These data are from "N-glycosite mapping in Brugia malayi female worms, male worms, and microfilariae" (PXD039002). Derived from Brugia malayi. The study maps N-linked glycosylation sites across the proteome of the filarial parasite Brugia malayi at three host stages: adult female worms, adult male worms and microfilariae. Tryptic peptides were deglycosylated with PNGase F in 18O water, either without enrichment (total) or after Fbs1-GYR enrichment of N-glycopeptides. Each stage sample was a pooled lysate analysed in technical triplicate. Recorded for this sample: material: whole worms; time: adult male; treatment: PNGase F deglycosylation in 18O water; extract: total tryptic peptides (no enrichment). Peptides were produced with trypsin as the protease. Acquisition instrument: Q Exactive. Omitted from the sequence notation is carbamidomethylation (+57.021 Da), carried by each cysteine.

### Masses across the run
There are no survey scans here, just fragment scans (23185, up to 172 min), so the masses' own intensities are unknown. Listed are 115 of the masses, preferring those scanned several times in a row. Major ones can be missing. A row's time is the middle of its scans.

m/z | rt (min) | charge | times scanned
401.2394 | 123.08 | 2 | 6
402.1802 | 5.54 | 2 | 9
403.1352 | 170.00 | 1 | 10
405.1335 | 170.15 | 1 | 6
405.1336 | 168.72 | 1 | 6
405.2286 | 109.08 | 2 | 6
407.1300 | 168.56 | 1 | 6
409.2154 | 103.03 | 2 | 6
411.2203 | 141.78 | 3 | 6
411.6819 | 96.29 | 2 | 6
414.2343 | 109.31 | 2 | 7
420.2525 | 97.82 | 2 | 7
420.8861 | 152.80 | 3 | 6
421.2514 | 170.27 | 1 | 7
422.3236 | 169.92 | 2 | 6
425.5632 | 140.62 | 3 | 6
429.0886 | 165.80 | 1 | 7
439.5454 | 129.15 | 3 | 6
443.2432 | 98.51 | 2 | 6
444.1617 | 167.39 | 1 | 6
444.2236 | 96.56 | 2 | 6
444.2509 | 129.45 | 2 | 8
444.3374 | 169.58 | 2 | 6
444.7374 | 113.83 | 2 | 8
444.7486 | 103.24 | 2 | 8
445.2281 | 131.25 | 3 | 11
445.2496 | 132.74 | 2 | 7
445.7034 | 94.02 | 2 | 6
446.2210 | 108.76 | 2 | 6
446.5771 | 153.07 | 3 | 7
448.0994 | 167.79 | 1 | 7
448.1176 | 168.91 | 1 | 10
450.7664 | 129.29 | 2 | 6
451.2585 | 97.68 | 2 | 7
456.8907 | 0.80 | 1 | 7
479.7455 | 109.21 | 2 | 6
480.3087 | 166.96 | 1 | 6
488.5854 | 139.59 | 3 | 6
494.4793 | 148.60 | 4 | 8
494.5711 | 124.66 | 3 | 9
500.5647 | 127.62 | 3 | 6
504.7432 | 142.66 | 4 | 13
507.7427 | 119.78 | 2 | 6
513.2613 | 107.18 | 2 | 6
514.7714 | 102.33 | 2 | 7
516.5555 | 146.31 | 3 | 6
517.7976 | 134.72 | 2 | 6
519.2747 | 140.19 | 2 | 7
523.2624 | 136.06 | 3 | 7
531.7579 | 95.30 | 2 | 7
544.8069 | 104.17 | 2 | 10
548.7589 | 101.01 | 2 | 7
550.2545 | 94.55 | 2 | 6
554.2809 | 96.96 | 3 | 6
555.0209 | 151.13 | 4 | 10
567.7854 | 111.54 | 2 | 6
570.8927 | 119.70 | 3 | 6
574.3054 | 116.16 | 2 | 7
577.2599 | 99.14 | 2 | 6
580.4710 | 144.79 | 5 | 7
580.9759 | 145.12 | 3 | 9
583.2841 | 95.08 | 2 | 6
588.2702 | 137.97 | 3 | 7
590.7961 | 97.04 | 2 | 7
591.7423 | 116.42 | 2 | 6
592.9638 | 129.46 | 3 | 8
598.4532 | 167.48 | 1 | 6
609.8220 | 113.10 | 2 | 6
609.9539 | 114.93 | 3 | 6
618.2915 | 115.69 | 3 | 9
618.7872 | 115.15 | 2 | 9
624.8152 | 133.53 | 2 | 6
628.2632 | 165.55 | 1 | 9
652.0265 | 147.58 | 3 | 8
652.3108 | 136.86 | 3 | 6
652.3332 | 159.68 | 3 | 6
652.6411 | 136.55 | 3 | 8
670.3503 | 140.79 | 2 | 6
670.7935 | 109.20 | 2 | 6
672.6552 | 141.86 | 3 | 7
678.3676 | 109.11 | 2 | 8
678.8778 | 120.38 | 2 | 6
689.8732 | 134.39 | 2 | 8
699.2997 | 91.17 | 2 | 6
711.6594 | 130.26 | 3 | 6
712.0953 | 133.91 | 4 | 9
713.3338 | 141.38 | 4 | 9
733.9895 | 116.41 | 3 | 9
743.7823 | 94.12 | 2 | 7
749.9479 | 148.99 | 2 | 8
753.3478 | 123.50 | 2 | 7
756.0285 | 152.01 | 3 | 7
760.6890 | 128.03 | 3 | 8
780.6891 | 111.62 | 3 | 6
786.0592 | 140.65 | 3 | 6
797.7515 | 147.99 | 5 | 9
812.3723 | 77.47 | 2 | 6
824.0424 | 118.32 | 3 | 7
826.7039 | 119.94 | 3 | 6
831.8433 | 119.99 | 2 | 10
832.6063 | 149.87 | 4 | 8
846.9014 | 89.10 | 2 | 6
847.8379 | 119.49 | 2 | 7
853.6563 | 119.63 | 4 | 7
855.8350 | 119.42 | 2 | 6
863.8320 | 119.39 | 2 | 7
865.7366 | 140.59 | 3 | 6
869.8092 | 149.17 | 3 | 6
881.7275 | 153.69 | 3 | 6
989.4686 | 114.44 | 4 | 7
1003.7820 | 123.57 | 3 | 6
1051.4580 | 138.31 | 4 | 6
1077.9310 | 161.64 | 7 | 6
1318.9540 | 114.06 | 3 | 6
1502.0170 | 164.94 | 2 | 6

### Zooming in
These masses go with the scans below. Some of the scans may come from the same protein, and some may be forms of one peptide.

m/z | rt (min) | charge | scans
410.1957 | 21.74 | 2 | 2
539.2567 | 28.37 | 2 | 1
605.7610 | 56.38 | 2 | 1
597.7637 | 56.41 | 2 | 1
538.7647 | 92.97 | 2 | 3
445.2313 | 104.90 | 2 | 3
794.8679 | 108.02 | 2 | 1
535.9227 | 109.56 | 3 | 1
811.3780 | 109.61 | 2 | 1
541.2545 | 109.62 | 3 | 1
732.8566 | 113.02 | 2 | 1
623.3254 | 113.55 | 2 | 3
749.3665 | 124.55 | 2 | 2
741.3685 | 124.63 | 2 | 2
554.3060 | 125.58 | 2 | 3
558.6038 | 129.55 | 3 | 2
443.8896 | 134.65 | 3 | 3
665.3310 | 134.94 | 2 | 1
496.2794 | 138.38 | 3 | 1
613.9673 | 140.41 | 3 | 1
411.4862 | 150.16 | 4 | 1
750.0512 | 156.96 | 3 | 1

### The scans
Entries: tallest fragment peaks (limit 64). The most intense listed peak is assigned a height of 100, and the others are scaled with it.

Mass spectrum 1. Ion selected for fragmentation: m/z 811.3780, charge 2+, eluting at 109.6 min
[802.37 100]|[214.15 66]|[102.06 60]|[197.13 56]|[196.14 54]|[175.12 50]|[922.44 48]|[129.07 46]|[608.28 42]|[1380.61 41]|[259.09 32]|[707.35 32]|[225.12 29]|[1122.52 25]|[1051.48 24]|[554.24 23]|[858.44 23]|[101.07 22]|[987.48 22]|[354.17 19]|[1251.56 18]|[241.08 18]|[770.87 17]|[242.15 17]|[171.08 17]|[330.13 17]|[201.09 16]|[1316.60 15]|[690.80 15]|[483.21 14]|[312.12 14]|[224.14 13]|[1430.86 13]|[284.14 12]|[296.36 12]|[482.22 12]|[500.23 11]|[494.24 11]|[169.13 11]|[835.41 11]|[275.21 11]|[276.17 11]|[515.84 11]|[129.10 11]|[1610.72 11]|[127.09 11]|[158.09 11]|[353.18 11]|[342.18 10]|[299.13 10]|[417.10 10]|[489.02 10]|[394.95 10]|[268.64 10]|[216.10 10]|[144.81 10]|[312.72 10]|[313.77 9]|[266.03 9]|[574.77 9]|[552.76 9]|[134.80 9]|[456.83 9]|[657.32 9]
Peak identities:
175.12,y1 +R
276.17,y2 +T
494.24,y4 +AM(ox)
608.28,y5 +N
707.35,y6 +V
835.41,y7 +Q
922.44,y8 +S
1051.48,y9 +E
1122.52,y10 +A
1251.56,y11 +E
1380.61,y12 +E
690.80,y12^2+
242.15,b2 +QI
500.23,b4 +EE
158.09,y1-NH3
858.44,y8-CH4SO
987.48,y9-CH4SO
552.76,y10-H2O^2+
1316.60,y12-CH4SO
224.14,b2-H2O
225.12,b2-NH3
353.18,b3-H2O
354.17,b3-NH3
482.22,b4-H2O
483.21,b4-NH3
554.24,b5-NH3
101.07,a1
214.15,a2
802.37,parent-H2O^2+
201.09,internal EA
216.10,internal SQ
241.08,internal EE-H2O
259.09,internal EE
312.12,internal EEA-H2O
330.13,internal EEA
342.18,internal QVN
102.06,immonium E
Ranked matches:
1. QIEEAESQVNAM(ox)TR - confident, 99%
Protein: BMA-UNC-54 (bma-unc-54.2, A0A0K0JD94)

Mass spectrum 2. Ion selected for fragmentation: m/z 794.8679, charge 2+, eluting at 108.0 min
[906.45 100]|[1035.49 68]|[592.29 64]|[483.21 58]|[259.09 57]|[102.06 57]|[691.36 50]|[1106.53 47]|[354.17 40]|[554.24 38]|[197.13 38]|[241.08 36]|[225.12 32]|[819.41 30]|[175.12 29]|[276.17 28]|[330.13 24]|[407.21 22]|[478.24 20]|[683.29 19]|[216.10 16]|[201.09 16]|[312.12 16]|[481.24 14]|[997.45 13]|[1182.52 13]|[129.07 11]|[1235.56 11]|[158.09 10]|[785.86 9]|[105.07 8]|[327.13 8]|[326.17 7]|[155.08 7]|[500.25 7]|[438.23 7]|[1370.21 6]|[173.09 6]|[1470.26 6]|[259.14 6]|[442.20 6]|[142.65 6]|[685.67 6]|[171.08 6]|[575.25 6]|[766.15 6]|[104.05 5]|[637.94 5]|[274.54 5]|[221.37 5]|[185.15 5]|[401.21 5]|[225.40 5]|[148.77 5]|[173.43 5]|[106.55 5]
Peak identities:
175.12,y1 +R
276.17,y2 +T
407.21,y3 +M
478.24,y4 +A
592.29,y5 +N
691.36,y6 +V
819.41,y7 +Q
906.45,y8 +S
1035.49,y9 +E
1106.53,y10 +A
1235.56,y11 +E
225.12,b2 +(pyro)-QI
354.17,b3 +E
483.21,b4 +E
554.24,b5 +A
683.29,b6 +E
997.45,b9 +SQV
1182.52,b11 +NA
158.09,y1-NH3
259.14,y2-NH3
575.25,y5-NH3
197.13,a2
326.17,a3
785.86,parent-H2O^2+
173.09,internal EA-CO
201.09,internal EA
216.10,internal SQ
241.08,internal EE-H2O
259.09,internal EE
312.12,internal EEA-H2O
330.13,internal EEA
102.06,immonium E
104.05,immonium M
Ranked matches:
1. (pyro)-QIEEAESQVNAMTR - confident, 99%
Protein: BMA-UNC-54 (bma-unc-54.2, A0A0K0JD94)

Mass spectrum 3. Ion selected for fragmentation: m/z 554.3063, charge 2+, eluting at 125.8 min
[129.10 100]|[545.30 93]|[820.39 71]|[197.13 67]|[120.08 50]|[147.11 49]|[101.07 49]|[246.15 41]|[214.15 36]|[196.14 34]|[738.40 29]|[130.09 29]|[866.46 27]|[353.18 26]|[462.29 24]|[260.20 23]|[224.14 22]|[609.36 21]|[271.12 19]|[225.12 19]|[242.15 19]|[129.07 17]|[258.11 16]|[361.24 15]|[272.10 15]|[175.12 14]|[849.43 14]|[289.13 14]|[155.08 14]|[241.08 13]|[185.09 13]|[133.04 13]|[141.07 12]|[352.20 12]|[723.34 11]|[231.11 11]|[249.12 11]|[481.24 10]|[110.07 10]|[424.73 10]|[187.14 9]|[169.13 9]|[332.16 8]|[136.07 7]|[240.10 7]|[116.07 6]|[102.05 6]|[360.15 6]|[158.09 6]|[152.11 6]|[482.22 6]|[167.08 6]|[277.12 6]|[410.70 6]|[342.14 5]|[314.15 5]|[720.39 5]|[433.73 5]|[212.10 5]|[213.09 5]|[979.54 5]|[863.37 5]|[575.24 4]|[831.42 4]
Peak identities:
147.11,y1 +K
260.20,y2 +L
361.24,y3 +T
462.29,y4 +T
609.36,y5 +F
738.40,y6 +E
866.46,y7 +Q
433.73,y7^2+
979.54,y8 +L
242.15,b2 +QL
129.10,y1-H2O
130.09,y1-NH3
720.39,y6-H2O
849.43,y7-NH3
424.73,y7-H2O^2+
224.14,b2-H2O
225.12,b2-NH3
352.20,b3-H2O
353.18,b3-NH3
481.24,b4-H2O
482.22,b4-NH3
101.07,a1
214.15,a2
545.30,parent-H2O^2+
231.11,internal FT-H2O
240.10,internal QE-H2O
249.12,internal FT
258.11,internal QE
277.12,internal EF
102.05,immonium E
120.08,immonium F
Ranked matches:
1. QLQEFTTLK - confident, 99%
Protein: BMA-UNC-54 (bma-unc-54.2, A0A0K0JD94)

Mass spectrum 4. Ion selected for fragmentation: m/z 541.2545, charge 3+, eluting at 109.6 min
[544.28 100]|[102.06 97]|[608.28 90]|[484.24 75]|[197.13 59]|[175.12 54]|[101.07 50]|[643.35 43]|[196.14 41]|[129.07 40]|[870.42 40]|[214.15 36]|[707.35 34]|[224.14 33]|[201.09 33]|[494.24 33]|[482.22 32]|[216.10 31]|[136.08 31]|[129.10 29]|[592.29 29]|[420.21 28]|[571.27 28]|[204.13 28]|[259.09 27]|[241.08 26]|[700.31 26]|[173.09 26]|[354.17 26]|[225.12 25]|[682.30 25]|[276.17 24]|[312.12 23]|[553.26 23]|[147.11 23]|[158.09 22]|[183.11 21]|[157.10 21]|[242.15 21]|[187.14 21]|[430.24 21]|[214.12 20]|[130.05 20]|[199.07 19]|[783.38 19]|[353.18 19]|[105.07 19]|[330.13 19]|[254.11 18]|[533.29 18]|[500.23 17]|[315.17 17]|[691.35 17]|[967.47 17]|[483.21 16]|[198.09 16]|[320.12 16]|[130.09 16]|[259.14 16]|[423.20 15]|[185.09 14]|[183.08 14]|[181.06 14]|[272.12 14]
Same neutral mass as scan 1, at another charge and at about the same time. The peaks in common include scan 1's b2, b4, y1, y2, y4, y5 and y6.
Peak identities:
175.12,y1 +R
276.17,y2 +T
423.20,y3 +M(ox)
494.24,y4 +A
608.28,y5 +N
707.35,y6 +V
242.15,b2 +QI
500.23,b4 +EE
571.27,b5 +A
700.31,b6 +E
158.09,y1-NH3
259.14,y2-NH3
430.24,y4-CH4SO
544.28,y5-CH4SO
643.35,y6-CH4SO
224.14,b2-H2O
225.12,b2-NH3
353.18,b3-H2O
354.17,b3-NH3
482.22,b4-H2O
483.21,b4-NH3
553.26,b5-H2O
682.30,b6-H2O
101.07,a1
214.15,a2
312.12,internal EEA-H2O
315.17,internal SQV
330.13,internal EEA
102.06,immonium E
Ranked matches:
1. QIEEAESQVNAM(ox)TR - confident, 99%
Protein: BMA-UNC-54 (bma-unc-54.2, A0A0K0JD94)

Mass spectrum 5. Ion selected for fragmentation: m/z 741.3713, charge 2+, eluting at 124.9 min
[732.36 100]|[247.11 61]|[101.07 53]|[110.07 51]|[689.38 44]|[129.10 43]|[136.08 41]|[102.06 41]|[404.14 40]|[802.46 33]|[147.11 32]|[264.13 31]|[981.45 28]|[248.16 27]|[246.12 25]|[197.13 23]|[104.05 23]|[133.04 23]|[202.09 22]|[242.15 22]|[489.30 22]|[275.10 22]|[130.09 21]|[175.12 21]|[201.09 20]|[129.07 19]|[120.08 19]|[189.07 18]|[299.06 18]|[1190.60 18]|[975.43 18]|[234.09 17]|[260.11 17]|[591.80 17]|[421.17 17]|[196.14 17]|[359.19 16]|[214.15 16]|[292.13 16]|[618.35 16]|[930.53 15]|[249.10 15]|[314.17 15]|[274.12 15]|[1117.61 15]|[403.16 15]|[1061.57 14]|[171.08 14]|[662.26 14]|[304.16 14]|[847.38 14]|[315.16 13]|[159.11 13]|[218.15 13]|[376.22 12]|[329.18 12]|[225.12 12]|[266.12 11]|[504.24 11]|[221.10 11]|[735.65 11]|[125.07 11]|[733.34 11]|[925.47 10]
Peak identities:
147.11,y1 +K
248.16,y2 +T
376.22,y3 +Q
489.30,y4 +L
618.35,y5 +E
689.38,y6 +A
802.46,y7 +I
930.53,y8 +Q
1061.57,y9 +M
1190.60,y10 +E
292.13,b2 +QY
421.17,b3 +E
129.10,y1-H2O
130.09,y1-NH3
359.19,y3-NH3
274.12,b2-H2O
275.10,b2-NH3
403.16,b3-H2O
404.14,b3-NH3
662.26,b5-H2O
975.43,b8-H2O
101.07,a1
264.13,a2
732.36,parent-H2O^2+
201.09,internal AE
214.15,internal QI-CO
242.15,internal QI
260.11,internal MQ
314.17,internal IAE
102.06,immonium E
104.05,immonium M
136.08,immonium Y
Ranked matches:
1. QYEMQIAELQTK - confident, 99%
Protein: BMA-UNC-54 (bma-unc-54.2, A0A0K0JD94)

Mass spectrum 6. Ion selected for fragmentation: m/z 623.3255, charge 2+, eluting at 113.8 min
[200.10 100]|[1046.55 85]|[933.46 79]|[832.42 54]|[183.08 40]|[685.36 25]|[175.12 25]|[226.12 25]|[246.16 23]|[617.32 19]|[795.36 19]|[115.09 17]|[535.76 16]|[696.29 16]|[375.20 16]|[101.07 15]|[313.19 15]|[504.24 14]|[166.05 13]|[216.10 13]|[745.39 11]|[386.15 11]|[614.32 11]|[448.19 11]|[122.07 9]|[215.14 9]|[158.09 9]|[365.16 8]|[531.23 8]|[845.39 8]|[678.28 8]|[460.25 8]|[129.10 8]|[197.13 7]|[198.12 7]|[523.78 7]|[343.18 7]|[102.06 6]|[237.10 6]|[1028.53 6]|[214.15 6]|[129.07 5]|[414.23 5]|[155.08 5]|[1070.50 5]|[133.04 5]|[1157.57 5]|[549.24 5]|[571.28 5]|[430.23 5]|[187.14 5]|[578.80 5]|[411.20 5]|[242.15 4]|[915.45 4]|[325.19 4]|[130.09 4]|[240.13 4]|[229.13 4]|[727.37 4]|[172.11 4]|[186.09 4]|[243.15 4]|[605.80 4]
Peak identities:
175.12,y1 +R
246.16,y2 +A
375.20,y3 +E
504.24,y4 +E
617.32,y5 +L
745.39,y6 +Q
832.42,y7 +S
933.46,y8 +T
1046.55,y9 +L
523.78,y9^2+
200.10,b2 +AQ
313.19,b3 +L
414.23,b4 +T
158.09,y1-NH3
229.13,y2-NH3
727.37,y6-H2O
915.45,y8-H2O
1028.53,y9-H2O
1157.57,y10-NH3
578.80,y10-H2O^2+
183.08,b2-NH3
172.11,a2
614.32,parent-H2O^2+
187.14,internal LT-CO
197.13,internal LT-H2O
214.15,internal QL-CO
215.14,internal LT
216.10,internal SQ
242.15,internal QL
430.23,internal QLTS
101.07,immonium Q
102.06,immonium E
Ranked matches:
1. AQLTSQLEEAR - confident, 99%
Protein: BMA-UNC-54 (bma-unc-54.2, A0A0K0JD94)

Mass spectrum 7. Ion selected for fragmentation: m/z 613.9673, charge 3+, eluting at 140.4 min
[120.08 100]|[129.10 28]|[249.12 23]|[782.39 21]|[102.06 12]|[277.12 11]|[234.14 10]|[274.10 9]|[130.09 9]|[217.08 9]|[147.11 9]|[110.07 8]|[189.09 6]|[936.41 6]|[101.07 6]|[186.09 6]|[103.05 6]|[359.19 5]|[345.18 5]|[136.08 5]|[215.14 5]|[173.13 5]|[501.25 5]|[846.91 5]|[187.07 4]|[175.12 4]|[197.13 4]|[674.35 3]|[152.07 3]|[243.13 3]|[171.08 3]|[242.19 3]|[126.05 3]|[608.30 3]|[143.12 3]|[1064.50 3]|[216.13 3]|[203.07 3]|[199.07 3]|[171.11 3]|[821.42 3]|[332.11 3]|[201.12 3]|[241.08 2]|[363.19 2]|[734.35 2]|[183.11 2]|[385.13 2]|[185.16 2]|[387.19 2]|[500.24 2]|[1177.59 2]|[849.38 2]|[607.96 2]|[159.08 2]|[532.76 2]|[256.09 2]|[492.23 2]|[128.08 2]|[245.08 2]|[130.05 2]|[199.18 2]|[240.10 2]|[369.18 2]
Peak identities:
147.11,y1 +K
234.14,y2 +S
363.19,y3 +E
492.23,y4 +E
734.35,y6 +EL
849.38,y7 +D
936.41,y8 +S
1064.50,y9 +K
532.76,y9^2+
1177.59,y10 +L
674.35,y12^2+ +GL
782.39,y14^2+ +SE
846.91,y15^2+ +E
277.12,b2 +FE
129.10,y1-H2O
130.09,y1-NH3
216.13,y2-H2O
345.18,y3-H2O
249.12,a2
607.96,parent-H2O^3+
143.12,internal GL-CO
159.08,internal EG-CO
171.11,internal GL
187.07,internal EG
189.09,internal ES-CO
199.07,internal ES-H2O
203.07,internal SD
215.14,internal EL-CO
217.08,internal ES
242.19,internal LK
243.13,internal EL
245.08,internal DE
256.09,internal SEG-H2O
274.10,internal SEG
332.11,internal SDE
387.19,internal SEGL
102.06,immonium E
120.08,immonium F
608.30,parent-H2O^3+ 13C
Ranked matches:
1. FESEGLLKSDELEESK - confident, 99%
Protein: BMA-UNC-54 (bma-unc-54.2, A0A0K0JD94)

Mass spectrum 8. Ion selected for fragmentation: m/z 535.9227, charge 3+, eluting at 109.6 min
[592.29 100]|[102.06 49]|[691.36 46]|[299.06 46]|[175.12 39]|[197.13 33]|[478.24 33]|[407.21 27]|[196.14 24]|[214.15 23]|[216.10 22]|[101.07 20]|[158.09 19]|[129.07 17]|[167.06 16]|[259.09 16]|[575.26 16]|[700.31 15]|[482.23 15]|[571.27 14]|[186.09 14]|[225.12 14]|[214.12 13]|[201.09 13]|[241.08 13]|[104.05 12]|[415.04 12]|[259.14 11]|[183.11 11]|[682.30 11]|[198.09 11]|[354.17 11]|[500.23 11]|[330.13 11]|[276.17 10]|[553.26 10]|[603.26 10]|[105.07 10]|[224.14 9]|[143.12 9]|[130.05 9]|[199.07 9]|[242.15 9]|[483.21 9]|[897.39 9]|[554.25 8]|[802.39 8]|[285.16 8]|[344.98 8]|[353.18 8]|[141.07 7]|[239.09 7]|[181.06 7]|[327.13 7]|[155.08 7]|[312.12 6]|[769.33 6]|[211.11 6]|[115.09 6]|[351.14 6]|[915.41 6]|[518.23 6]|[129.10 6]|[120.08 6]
Compared with scan 1, the neutral mass is about 16.00 Da lighter. Recurring here: scan 1's b2, b4, y1 and y2. Shifted by that mass: that scan's y4 to 478.24, y5 to 592.29, y6 to 691.36.
Peak identities:
175.12,y1 +R
276.17,y2 +T
407.21,y3 +M
478.24,y4 +A
592.29,y5 +N
691.36,y6 +V
242.15,b2 +QI
500.23,b4 +EE
571.27,b5 +A
700.31,b6 +E
915.41,b8 +SQ
158.09,y1-NH3
259.14,y2-NH3
575.26,y5-NH3
802.39,y7-NH3
224.14,b2-H2O
225.12,b2-NH3
353.18,b3-H2O
354.17,b3-NH3
482.23,b4-H2O
483.21,b4-NH3
553.26,b5-H2O
554.25,b5-NH3
682.30,b6-H2O
769.33,b7-H2O
897.39,b8-H2O
101.07,a1
214.15,a2
186.09,internal NA
198.09,internal SQ-H2O
201.09,internal EA
214.12,internal VN
216.10,internal SQ
241.08,internal EE-H2O
259.09,internal EE
285.16,internal VNA
312.12,internal EEA-H2O
330.13,internal EEA
102.06,immonium E
104.05,immonium M
Ranked matches:
1. QIEEAESQVNAMTR - confident, 99%
Protein: BMA-UNC-54 (bma-unc-54.2, A0A0K0JD94)

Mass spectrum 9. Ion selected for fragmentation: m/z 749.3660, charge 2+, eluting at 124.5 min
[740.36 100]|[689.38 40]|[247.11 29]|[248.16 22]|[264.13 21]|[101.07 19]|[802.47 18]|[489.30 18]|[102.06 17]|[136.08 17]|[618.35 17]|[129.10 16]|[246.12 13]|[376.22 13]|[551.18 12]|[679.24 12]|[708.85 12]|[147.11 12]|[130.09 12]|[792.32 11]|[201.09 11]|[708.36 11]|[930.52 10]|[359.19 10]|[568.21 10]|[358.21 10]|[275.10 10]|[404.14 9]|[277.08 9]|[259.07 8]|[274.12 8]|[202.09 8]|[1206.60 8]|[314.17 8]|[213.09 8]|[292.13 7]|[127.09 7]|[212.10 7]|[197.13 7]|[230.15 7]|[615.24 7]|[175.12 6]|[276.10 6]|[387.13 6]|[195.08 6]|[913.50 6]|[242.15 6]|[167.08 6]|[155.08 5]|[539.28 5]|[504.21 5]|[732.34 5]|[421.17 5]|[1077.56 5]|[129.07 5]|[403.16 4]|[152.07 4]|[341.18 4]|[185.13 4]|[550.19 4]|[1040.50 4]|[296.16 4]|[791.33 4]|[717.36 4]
Relative to scan 5, the neutral mass is about 15.99 Da heavier. Recurring here: that scan's y1, y2, y3, y4, y5, y6, y7 and y8. Shifted by that mass: scan 5's y9 to 1077.56, y10 to 1206.60.
Peak identities:
147.11,y1 +K
248.16,y2 +T
376.22,y3 +Q
489.30,y4 +L
618.35,y5 +E
689.38,y6 +A
802.47,y7 +I
930.52,y8 +Q
1077.56,y9 +M(ox)
539.28,y9^2+
1206.60,y10 +E
292.13,b2 +QY
421.17,b3 +E
568.21,b4 +M(ox)
129.10,y1-H2O
130.09,y1-NH3
230.15,y2-H2O
358.21,y3-H2O
359.19,y3-NH3
913.50,y8-NH3
274.12,b2-H2O
275.10,b2-NH3
403.16,b3-H2O
404.14,b3-NH3
504.21,b4-CH4SO
550.19,b4-H2O
551.18,b4-NH3
679.24,b5-NH3
791.33,b6-H2O
792.32,b6-NH3
101.07,a1
264.13,a2
717.36,parent-CH4SO^2+
740.36,parent-H2O^2+
185.13,internal IA
201.09,internal AE
242.15,internal QI
259.07,internal EM(ox)-H2O
276.10,internal M(ox)Q
277.08,internal EM(ox)
296.16,internal IAE-H2O
314.17,internal IAE
102.06,immonium E
136.08,immonium Y
Ranked matches:
1. QYEM(ox)QIAELQTK - confident, 99%
Protein: BMA-UNC-54 (bma-unc-54.2, A0A0K0JD94)

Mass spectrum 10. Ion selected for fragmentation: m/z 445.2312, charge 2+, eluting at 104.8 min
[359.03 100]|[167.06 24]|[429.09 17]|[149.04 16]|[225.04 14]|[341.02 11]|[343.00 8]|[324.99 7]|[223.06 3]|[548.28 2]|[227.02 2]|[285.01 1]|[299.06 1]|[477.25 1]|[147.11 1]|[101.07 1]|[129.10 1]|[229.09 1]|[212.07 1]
Peak identities:
147.11,y1 +K
477.25,y4 +AQM
548.28,y5 +A
229.09,b2 +NN
129.10,y1-H2O
212.07,b2-NH3
101.07,immonium Q
Ranked matches:
1. NNLAAQMK - fairly confident, 90%
Protein: BMA-UNC-54 (bma-unc-54.2, A0A0K0JD94)

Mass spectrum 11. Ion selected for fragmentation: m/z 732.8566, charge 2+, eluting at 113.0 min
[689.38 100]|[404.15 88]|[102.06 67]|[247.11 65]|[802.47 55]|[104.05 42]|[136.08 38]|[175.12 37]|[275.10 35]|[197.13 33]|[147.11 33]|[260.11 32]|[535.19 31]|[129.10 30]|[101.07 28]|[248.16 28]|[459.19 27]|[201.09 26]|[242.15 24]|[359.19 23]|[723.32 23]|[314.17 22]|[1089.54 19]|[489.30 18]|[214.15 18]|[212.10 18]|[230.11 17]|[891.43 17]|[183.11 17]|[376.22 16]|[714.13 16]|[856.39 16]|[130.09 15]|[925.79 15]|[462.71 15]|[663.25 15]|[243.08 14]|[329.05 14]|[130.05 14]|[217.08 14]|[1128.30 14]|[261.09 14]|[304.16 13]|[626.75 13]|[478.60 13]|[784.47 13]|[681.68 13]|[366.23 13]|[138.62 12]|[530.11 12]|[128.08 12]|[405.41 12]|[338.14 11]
Against scan 5, the neutral mass is about 17.03 Da lighter. The peaks in common include that scan's y1, y2, y3, y4, y6 and y7. Shifted by that mass: that scan's b2 to 275.10, b3 to 404.15.
Peak identities:
147.11,y1 +K
248.16,y2 +T
376.22,y3 +Q
489.30,y4 +L
689.38,y6 +AE
802.47,y7 +I
275.10,b2 +(pyro)-QY
404.15,b3 +E
535.19,b4 +M
663.25,b5 +Q
129.10,y1-H2O
130.09,y1-NH3
359.19,y3-NH3
247.11,a2
201.09,internal AE
212.10,internal QT-H2O
214.15,internal QI-CO
230.11,internal QT
242.15,internal QI
243.08,internal EM-H2O
260.11,internal MQ
261.09,internal EM
314.17,internal IAE
101.07,immonium Q
102.06,immonium E
104.05,immonium M
136.08,immonium Y
Ranked matches:
1. (pyro)-QYEMQIAELQTK - confident, 99%
Protein: BMA-UNC-54 (bma-unc-54.2, A0A0K0JD94)

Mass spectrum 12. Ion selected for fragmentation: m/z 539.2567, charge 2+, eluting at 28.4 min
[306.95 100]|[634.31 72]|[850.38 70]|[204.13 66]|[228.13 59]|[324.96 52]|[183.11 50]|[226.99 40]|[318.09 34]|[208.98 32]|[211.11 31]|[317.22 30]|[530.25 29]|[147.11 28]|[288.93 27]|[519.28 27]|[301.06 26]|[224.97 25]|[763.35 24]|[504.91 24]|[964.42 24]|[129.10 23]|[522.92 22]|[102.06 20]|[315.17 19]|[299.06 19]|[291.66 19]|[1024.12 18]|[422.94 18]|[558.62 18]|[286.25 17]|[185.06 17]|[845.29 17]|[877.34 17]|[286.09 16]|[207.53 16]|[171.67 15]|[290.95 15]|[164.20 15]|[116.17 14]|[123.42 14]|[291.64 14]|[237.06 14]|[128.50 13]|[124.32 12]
Peak identities:
147.11,y1 +K
204.13,y2 +G
317.22,y3 +L
519.28,y5 +SD
634.31,y6 +N(deam)
763.35,y7 +E
850.38,y8 +S
964.42,y9 +N
228.13,b2 +LN
315.17,b3 +S
129.10,y1-H2O
211.11,b2-NH3
530.25,parent-H2O^2+
318.09,internal N(deam)SD
102.06,immonium E
Ranked matches:
1. LNSEN(deam)SDLGK - confident, 99%
Protein: BMA-UNC-54 (bma-unc-54.2, A0A0K0JD94)

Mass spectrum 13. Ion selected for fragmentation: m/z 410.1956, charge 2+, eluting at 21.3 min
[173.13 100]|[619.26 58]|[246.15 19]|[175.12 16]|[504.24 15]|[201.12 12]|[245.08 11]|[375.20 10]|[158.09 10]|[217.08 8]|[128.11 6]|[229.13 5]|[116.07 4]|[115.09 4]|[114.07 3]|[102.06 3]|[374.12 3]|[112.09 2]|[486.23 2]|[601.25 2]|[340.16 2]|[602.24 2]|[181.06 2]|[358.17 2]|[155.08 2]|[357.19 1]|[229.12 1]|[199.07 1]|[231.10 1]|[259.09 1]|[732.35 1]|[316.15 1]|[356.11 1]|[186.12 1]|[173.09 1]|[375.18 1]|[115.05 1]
Peak identities:
175.12,y1 +R
246.15,y2 +A
375.20,y3 +E
504.24,y4 +E
619.26,y5 +D
732.35,y6 +L
201.12,b2 +SL
316.15,b3 +D
158.09,y1-NH3
229.13,y2-NH3
357.19,y3-H2O
358.17,y3-NH3
486.23,y4-H2O
601.25,y5-H2O
602.24,y5-NH3
173.13,a2
217.08,internal DE-CO
229.12,internal LD
231.10,internal EE-CO
245.08,internal DE
259.09,internal EE
356.11,internal DEE-H2O
374.12,internal DEE
102.06,immonium E
112.09,immonium R-NH3
Ranked matches:
1. SLDEEAR - confident, 99%
Protein: BMA-UNC-54 (bma-unc-54.2, A0A0K0JD94)

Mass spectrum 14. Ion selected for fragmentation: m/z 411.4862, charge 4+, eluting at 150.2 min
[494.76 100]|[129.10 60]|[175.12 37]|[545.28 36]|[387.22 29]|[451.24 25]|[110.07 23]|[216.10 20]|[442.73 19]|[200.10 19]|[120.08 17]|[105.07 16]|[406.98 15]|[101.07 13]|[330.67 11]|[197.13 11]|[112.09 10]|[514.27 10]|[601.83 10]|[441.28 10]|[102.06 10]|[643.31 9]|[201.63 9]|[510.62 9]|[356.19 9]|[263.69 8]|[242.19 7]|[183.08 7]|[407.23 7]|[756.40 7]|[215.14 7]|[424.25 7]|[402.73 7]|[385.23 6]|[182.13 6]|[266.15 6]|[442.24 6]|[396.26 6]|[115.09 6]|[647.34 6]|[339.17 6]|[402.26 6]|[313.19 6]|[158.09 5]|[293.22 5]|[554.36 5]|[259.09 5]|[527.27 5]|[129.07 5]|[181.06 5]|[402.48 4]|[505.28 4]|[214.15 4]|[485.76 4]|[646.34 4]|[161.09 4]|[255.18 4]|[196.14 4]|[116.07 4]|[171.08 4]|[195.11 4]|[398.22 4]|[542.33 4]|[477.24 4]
Peak identities:
175.12,y1 +R
402.26,y3 +AR
201.63,y3^2+
266.15,y4^2+ +E
330.67,y5^2+ +E
387.22,y6^2+ +L
451.24,y7^2+ +Q
494.76,y8^2+ +S
545.28,y9^2+ +T
601.83,y10^2+ +L
510.62,y13^3+ +KAQ
242.19,b2 +LK
441.28,b4 +AQ
554.36,b5 +L
158.09,y1-NH3
385.23,y3-NH3
514.27,y4-NH3
643.31,y5-NH3
756.40,y6-NH3
442.24,y7-H2O^2+
442.73,y7-NH3^2+
485.76,y8-H2O^2+
424.25,b4-NH3
406.98,parent-H2O^4+
407.23,parent-NH3^4+
197.13,internal LT-H2O
200.10,internal AQ
215.14,internal LT
216.10,internal SQ
259.09,internal EE
313.19,internal AQL
101.07,immonium Q
102.06,immonium E
112.09,immonium R-NH3
Ranked matches:
1. LKAQLTSQLEEARR - confident, 99%
Protein: BMA-UNC-54 (bma-unc-54.2, A0A0K0JD94)

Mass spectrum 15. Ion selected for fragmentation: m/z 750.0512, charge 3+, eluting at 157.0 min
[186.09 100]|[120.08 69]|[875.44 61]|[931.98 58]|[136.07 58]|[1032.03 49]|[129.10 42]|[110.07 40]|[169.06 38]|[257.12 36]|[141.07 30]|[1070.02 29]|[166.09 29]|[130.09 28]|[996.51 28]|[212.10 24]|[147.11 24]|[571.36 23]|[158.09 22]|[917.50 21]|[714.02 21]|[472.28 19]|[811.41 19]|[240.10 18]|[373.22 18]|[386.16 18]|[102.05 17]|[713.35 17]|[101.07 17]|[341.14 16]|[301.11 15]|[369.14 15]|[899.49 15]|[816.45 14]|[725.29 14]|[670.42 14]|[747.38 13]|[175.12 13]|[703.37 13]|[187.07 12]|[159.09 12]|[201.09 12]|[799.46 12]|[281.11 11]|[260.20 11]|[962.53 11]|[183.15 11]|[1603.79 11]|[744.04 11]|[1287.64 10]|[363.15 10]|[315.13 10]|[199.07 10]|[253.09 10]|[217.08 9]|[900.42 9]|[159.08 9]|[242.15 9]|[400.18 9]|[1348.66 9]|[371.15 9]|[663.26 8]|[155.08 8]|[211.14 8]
Peak identities:
147.11,y1 +K
260.20,y2 +L
747.38,y12^2+
811.41,y13^2+ +Q
875.44,y14^2+ +Q
931.98,y15^2+ +I
996.51,y16^2+ +E
1032.03,y17^2+ +A
186.09,b2 +AN
257.12,b3 +A
386.16,b4 +E
129.10,y1-H2O
130.09,y1-NH3
169.06,b2-NH3
240.10,b3-NH3
369.14,b4-NH3
158.09,a2
744.04,parent-H2O^3+
159.08,internal EG-CO
187.07,internal EG
199.07,internal ES-H2O
201.09,internal AE
217.08,internal ES
242.15,internal IQ
315.13,internal NAE
101.07,immonium Q
102.05,immonium E
120.08,immonium F
159.09,immonium W
Ranked matches:
1. ANAEIQQWQTRFESEGLLK - fairly confident, 90%
Protein: BMA-UNC-54 (bma-unc-54.2, A0A0K0JD94)

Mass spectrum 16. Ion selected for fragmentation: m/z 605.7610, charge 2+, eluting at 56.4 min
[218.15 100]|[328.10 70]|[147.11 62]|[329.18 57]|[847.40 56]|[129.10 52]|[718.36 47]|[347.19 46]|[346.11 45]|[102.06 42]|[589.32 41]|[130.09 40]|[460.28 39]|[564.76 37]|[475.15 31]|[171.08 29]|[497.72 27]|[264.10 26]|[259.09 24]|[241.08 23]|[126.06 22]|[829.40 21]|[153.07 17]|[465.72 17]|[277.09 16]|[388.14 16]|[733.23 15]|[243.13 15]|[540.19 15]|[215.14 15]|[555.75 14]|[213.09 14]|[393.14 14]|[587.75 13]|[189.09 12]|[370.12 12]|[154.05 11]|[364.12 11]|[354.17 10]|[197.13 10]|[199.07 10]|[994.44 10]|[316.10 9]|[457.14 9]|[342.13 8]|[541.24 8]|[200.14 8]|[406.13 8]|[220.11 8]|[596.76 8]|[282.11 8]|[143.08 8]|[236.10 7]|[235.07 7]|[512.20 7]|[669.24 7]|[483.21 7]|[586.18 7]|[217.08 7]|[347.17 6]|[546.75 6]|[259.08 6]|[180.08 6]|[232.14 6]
Peak identities:
147.11,y1 +K
218.15,y2 +A
347.19,y3 +E
460.28,y4 +I
589.32,y5 +E
718.36,y6 +E
847.40,y7 +E
994.44,y8 +M(ox)
497.72,y8^2+
541.24,y9^2+ +S
217.08,b2 +ES
364.12,b3 +M(ox)
129.10,y1-H2O
130.09,y1-NH3
200.14,y2-H2O
329.18,y3-H2O
829.40,y7-H2O
465.72,y8-CH4SO^2+
199.07,b2-H2O
346.11,b3-H2O
475.15,b4-H2O
733.23,b6-H2O
102.06,a1
189.09,a2
596.76,parent-H2O^2+
215.14,internal EI-CO
235.07,internal SM(ox)
241.08,internal EE-H2O
243.13,internal EI
259.08,internal M(ox)E-H2O
259.09,internal EE
277.09,internal M(ox)E
370.12,internal EEE-H2O
388.14,internal EEE
406.13,internal M(ox)EE
Ranked matches:
1. ESM(ox)EEEIEAK - confident, 99%
Protein: BMA-UNC-54 (bma-unc-54.2, A0A0K0JD94)

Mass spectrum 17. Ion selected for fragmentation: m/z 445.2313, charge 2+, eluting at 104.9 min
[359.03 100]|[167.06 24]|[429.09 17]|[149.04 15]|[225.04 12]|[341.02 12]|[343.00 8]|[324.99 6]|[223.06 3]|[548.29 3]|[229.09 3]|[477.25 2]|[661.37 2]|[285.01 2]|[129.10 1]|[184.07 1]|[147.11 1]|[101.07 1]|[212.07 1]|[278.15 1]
Same precursor as scan 10 and at about the same time. The peaks in common include that scan's b2, y1, y4 and y5.
Peak identities:
147.11,y1 +K
278.15,y2 +M
477.25,y4 +AQ
548.29,y5 +A
661.37,y6 +L
229.09,b2 +NN
129.10,y1-H2O
212.07,b2-NH3
101.07,immonium Q
Ranked matches:
1. NNLAAQMK - fairly confident, 90%
Protein: BMA-UNC-54 (bma-unc-54.2, A0A0K0JD94)

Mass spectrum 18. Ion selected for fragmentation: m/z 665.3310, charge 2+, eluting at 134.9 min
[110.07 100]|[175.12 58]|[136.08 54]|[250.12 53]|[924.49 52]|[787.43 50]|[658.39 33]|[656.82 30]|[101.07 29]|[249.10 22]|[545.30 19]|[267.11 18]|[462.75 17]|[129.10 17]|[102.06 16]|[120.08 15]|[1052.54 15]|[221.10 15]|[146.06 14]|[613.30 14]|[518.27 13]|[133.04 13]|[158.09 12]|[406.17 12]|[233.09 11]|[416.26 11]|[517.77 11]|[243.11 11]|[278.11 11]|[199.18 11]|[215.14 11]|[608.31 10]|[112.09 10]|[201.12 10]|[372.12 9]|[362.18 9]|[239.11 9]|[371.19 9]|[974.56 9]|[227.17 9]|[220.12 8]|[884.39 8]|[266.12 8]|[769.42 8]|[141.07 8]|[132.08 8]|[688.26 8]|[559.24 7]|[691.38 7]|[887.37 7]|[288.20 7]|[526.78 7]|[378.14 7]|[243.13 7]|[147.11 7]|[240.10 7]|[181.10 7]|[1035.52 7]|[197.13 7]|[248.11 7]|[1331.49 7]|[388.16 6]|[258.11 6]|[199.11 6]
Peak identities:
175.12,y1 +R
288.20,y2 +I
416.26,y3 +Q
545.30,y4 +E
658.39,y5 +I
787.43,y6 +E
924.49,y7 +H
462.75,y7^2+
1052.54,y8 +Q
526.78,y8^2+
608.31,y9^2+ +Y
278.11,b2 +NY
406.17,b3 +Q
158.09,y1-NH3
769.42,y6-H2O
1035.52,y8-NH3
517.77,y8-H2O^2+
518.27,y8-NH3^2+
388.16,b3-H2O
250.12,a2
656.82,parent-NH3^2+
215.14,internal EI-CO
239.11,internal HE-CO
240.10,internal EQ-H2O
243.13,internal EI
249.10,internal HE-H2O
258.11,internal EQ
266.12,internal QH
267.11,internal HE
371.19,internal IEQ
101.07,immonium Q
102.06,immonium E
110.07,immonium H
112.09,immonium R-NH3
136.08,immonium Y
Ranked matches:
1. NYQHEIEQIR - confident, 99%
Protein: BMA-UNC-54 (bma-unc-54.2, A0A0K0JD94)

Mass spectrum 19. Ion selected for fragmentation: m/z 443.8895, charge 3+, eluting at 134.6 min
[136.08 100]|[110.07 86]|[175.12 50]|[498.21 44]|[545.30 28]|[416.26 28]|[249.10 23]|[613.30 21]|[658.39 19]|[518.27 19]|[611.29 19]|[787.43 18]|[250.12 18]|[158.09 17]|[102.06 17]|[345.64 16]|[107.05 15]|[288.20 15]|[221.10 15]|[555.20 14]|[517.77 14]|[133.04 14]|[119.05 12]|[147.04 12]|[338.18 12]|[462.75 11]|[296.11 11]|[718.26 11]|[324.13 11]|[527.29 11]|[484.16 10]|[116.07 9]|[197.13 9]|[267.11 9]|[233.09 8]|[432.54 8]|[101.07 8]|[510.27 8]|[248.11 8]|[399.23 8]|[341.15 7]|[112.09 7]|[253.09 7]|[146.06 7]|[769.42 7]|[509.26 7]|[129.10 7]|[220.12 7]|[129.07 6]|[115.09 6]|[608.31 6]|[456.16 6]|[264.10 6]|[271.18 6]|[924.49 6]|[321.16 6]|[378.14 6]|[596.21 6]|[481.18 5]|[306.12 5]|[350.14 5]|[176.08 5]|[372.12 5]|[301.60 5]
Same neutral mass as scan 18, in a different charge state and at about the same time. Shared peaks include scan 18's y2, y3, y4, y5, y6, y7, y7^2+ and y9^2+.
Peak identities:
175.12,y1 +R
288.20,y2 +I
416.26,y3 +Q
545.30,y4 +E
658.39,y5 +I
787.43,y6 +E
924.49,y7 +H
462.75,y7^2+
608.31,y9^2+ +YQ
158.09,y1-NH3
271.18,y2-NH3
399.23,y3-NH3
527.29,y4-H2O
769.42,y6-H2O
517.77,y8-H2O^2+
518.27,y8-NH3^2+
250.12,a2
249.10,internal HE-H2O
267.11,internal HE
101.07,immonium Q
102.06,immonium E
110.07,immonium H
112.09,immonium R-NH3
136.08,immonium Y
Ranked matches:
1. NYQHEIEQIR - confident, 99%
Protein: BMA-UNC-54 (bma-unc-54.2, A0A0K0JD94)
Another precursor seems to contribute: ADHCAYLCYR, charge 3, m/z 443.52; its peaks: b3 324.13, y2 338.18, b4 484.16, y3 498.21, b5 555.20, y4 611.29, b6 718.26

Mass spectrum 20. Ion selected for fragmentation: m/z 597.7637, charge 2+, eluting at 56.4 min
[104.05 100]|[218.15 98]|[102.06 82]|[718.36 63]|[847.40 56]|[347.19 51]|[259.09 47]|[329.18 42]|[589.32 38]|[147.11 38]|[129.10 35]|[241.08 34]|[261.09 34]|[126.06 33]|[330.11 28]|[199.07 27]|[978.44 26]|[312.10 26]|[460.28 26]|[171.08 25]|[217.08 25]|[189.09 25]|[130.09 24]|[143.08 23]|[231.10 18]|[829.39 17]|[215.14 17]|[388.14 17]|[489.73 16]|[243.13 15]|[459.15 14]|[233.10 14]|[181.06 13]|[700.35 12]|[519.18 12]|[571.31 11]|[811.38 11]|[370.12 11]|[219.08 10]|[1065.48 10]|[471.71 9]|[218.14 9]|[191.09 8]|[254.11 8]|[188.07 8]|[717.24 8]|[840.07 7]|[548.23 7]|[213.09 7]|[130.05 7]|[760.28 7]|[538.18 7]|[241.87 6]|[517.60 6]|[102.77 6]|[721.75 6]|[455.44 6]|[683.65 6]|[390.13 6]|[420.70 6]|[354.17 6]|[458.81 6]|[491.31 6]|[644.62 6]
Compared with scan 16, this peptide measures about 15.99 Da lighter. Shared peaks include scan 16's b2, y1, y2, y3, y4, y5, y6 and y7. Moved by the same mass, divided by the ion's charge: that scan's y8 to 978.44, y8^2+ to 489.73.
Peak identities:
147.11,y1 +K
218.15,y2 +A
347.19,y3 +E
460.28,y4 +I
589.32,y5 +E
718.36,y6 +E
847.40,y7 +E
978.44,y8 +M
489.73,y8^2+
1065.48,y9 +S
217.08,b2 +ES
129.10,y1-H2O
130.09,y1-NH3
329.18,y3-H2O
571.31,y5-H2O
700.35,y6-H2O
829.39,y7-H2O
199.07,b2-H2O
330.11,b3-H2O
459.15,b4-H2O
717.24,b6-H2O
102.06,a1
189.09,a2
191.09,internal SM-CO
215.14,internal EI-CO
219.08,internal SM
231.10,internal EE-CO
233.10,internal ME-CO
241.08,internal EE-H2O
243.13,internal EI
259.09,internal EE
261.09,internal ME
370.12,internal EEE-H2O
388.14,internal EEE
390.13,internal MEE
519.18,internal MEEE
104.05,immonium M
Ranked matches:
1. ESMEEEIEAK - confident, 99%
Protein: BMA-UNC-54 (bma-unc-54.2, A0A0K0JD94)

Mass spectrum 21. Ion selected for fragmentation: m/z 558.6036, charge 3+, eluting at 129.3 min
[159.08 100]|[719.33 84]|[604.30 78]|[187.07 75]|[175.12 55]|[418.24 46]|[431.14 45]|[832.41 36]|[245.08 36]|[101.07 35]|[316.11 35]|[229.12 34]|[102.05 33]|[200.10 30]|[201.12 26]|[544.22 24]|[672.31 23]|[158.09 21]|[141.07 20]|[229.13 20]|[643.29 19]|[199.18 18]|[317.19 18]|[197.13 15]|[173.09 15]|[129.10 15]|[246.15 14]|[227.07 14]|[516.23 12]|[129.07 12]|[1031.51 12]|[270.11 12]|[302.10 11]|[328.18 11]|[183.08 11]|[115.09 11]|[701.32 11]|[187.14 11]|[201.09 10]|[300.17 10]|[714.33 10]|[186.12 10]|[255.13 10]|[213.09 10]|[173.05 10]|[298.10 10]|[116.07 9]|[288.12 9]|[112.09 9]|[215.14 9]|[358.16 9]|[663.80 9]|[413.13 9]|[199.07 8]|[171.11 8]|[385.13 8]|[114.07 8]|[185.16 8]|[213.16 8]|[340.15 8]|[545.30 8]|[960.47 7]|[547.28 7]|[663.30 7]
Peak identities:
175.12,y1 +R
246.15,y2 +A
317.19,y3 +A
418.24,y4 +T
547.28,y5 +E
604.30,y6 +G
719.33,y7 +D
832.41,y8 +I
960.47,y9 +Q
1031.51,y10 +A
187.07,b2 +DA
316.11,b3 +E
431.14,b4 +D
544.22,b5 +L
643.29,b6 +V
714.33,b7 +A
158.09,y1-NH3
229.13,y2-NH3
300.17,y3-NH3
701.32,y7-H2O
298.10,b3-H2O
413.13,b4-H2O
159.08,a2
288.12,a3
516.23,a5
171.11,internal VA
173.05,internal DG
173.09,internal TA
183.08,internal AE-H2O
185.16,internal LV-CO
200.10,internal AQ
201.09,internal AE
201.12,internal DL-CO
213.16,internal LV
227.07,internal ED-H2O
229.12,internal DL
245.08,internal ED
302.10,internal DGE
328.18,internal DLV
340.15,internal EDL-H2O
358.16,internal EDL
101.07,immonium Q
102.05,immonium E
112.09,immonium R-NH3
Ranked matches:
1. DAEDLVAQIDGETAAR - confident, 99%
Protein: BMA-UNC-54 (bma-unc-54.2, A0A0K0JD94)

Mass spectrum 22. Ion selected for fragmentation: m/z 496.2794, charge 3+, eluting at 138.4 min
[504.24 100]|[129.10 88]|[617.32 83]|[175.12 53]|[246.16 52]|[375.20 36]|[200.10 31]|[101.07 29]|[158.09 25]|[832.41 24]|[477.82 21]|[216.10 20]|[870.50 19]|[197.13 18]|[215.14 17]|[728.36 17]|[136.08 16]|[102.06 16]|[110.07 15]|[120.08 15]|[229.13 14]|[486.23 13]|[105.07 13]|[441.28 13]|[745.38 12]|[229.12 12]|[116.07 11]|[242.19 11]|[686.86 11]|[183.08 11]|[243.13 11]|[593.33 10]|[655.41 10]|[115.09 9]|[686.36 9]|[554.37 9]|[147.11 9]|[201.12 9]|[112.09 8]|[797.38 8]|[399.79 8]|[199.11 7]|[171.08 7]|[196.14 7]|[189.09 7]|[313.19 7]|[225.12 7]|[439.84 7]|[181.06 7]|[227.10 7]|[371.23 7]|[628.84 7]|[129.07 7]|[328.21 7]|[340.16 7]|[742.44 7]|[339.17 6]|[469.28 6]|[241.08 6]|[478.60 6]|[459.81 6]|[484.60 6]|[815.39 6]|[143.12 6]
Compared with scan 14, this peptide measures about 156.10 Da lighter. The peaks in common include that scan's b2, b4, b5 and y1. Moved by the same mass: that scan's y3 to 246.16 (y2 here).
Peak identities:
175.12,y1 +R
246.16,y2 +A
375.20,y3 +E
504.24,y4 +E
617.32,y5 +L
745.38,y6 +Q
832.41,y7 +S
242.19,b2 +LK
441.28,b4 +AQ
554.37,b5 +L
655.41,b6 +T
328.21,b6^2+
742.44,b7 +S
870.50,b8 +Q
158.09,y1-NH3
229.13,y2-NH3
486.23,y4-H2O
728.36,y6-NH3
815.39,y7-NH3
171.08,internal TS-H2O
189.09,internal TS
197.13,internal LT-H2O
200.10,internal AQ
215.14,internal LT
216.10,internal SQ
225.12,internal LE-H2O
243.13,internal LE
313.19,internal AQL
101.07,immonium Q
102.06,immonium E
112.09,immonium R-NH3
Ranked matches:
1. LKAQLTSQLEEAR - confident, 98%
Protein: BMA-UNC-54 (bma-unc-54.2, A0A0K0JD94)

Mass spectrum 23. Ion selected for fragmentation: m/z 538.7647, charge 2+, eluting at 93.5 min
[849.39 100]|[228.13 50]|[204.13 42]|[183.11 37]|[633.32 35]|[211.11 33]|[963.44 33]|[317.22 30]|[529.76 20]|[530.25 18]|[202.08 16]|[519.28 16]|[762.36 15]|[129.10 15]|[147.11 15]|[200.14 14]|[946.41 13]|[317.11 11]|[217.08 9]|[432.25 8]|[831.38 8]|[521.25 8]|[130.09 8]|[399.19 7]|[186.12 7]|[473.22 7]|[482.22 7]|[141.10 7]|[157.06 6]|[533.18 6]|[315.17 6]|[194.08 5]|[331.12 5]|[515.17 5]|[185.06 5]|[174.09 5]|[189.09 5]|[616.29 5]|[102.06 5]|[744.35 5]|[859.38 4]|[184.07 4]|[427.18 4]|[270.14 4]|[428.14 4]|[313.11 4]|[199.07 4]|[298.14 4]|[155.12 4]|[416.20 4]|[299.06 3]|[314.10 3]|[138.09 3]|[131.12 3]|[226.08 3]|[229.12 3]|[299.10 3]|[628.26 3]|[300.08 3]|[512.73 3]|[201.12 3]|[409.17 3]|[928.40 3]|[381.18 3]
Against scan 12, the neutral mass is about 0.98 Da lighter. Shared peaks include scan 12's b2, b3, y1, y2, y3 and y5. Moved by the same mass: scan 12's y6 to 633.32, y7 to 762.36, y8 to 849.39, y9 to 963.44.
Peak identities:
147.11,y1 +K
204.13,y2 +G
317.22,y3 +L
432.25,y4 +D
519.28,y5 +S
633.32,y6 +N
762.36,y7 +E
849.39,y8 +S
963.44,y9 +N
482.22,y9^2+
228.13,b2 +LN
315.17,b3 +S
129.10,y1-H2O
130.09,y1-NH3
186.12,y2-H2O
616.29,y6-NH3
744.35,y7-H2O
831.38,y8-H2O
416.20,y8-H2O^2+
946.41,y9-NH3
473.22,y9-H2O^2+
211.11,b2-NH3
298.14,b3-NH3
427.18,b4-NH3
628.26,b6-NH3
200.14,a2
529.76,parent-H2O^2+
530.25,parent-NH3^2+
174.09,internal NS-CO
184.07,internal NS-H2O
189.09,internal SE-CO
199.07,internal SE-H2O
201.12,internal DL-CO
202.08,internal NS
217.08,internal SE
229.12,internal DL
299.10,internal NSD-H2O
313.11,internal NSE-H2O
317.11,internal NSD
331.12,internal NSE
102.06,immonium E
Ranked matches:
1. LNSENSDLGK - confident, 99%
Protein: BMA-UNC-54 (bma-unc-54.2, A0A0K0JD94)

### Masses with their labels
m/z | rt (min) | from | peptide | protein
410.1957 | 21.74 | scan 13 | SLDEEAR | bma-unc-54.2
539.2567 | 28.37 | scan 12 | LNSEN(deam)SDLGK | bma-unc-54.2
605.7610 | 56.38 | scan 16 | ESM(ox)EEEIEAK | bma-unc-54.2
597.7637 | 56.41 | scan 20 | ESMEEEIEAK | bma-unc-54.2
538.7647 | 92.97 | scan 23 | LNSENSDLGK | bma-unc-54.2
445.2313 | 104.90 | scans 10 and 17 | NNLAAQMK | bma-unc-54.2
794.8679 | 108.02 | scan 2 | (pyro)-QIEEAESQVNAMTR | bma-unc-54.2
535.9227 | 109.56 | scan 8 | QIEEAESQVNAMTR | bma-unc-54.2
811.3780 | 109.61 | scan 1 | QIEEAESQVNAM(ox)TR | bma-unc-54.2
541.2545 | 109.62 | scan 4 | QIEEAESQVNAM(ox)TR | bma-unc-54.2
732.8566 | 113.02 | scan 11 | (pyro)-QYEMQIAELQTK | bma-unc-54.2
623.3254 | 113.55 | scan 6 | AQLTSQLEEAR | bma-unc-54.2
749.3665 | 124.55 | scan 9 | QYEM(ox)QIAELQTK | bma-unc-54.2
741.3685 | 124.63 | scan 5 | QYEMQIAELQTK | bma-unc-54.2
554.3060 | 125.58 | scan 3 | QLQEFTTLK | bma-unc-54.2
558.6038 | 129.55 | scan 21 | DAEDLVAQIDGETAAR | bma-unc-54.2
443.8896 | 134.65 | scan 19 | NYQHEIEQIR | bma-unc-54.2
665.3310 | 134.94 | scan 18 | NYQHEIEQIR | bma-unc-54.2
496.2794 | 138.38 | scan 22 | LKAQLTSQLEEAR | bma-unc-54.2
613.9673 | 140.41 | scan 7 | FESEGLLKSDELEESK | bma-unc-54.2
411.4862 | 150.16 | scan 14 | LKAQLTSQLEEARR | bma-unc-54.2
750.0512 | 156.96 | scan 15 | ANAEIQQWQTRFESEGLLK | bma-unc-54.2

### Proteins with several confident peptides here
- Scans 1, 2, 3, 4, 5, 6, 7, 8, 9, 10, 11, 12, 13, 14, 15, 16, 17, 18, 19, 20, 21, 22 and 23: 14 peptides of BMA-UNC-54 (bma-unc-54.2, A0A0K0JD94). These scans cover residues 1234-1249, 1258-1269, 1276-1284, 1287-1331, 1334-1361 and 1371-1397 of its 1957 residues.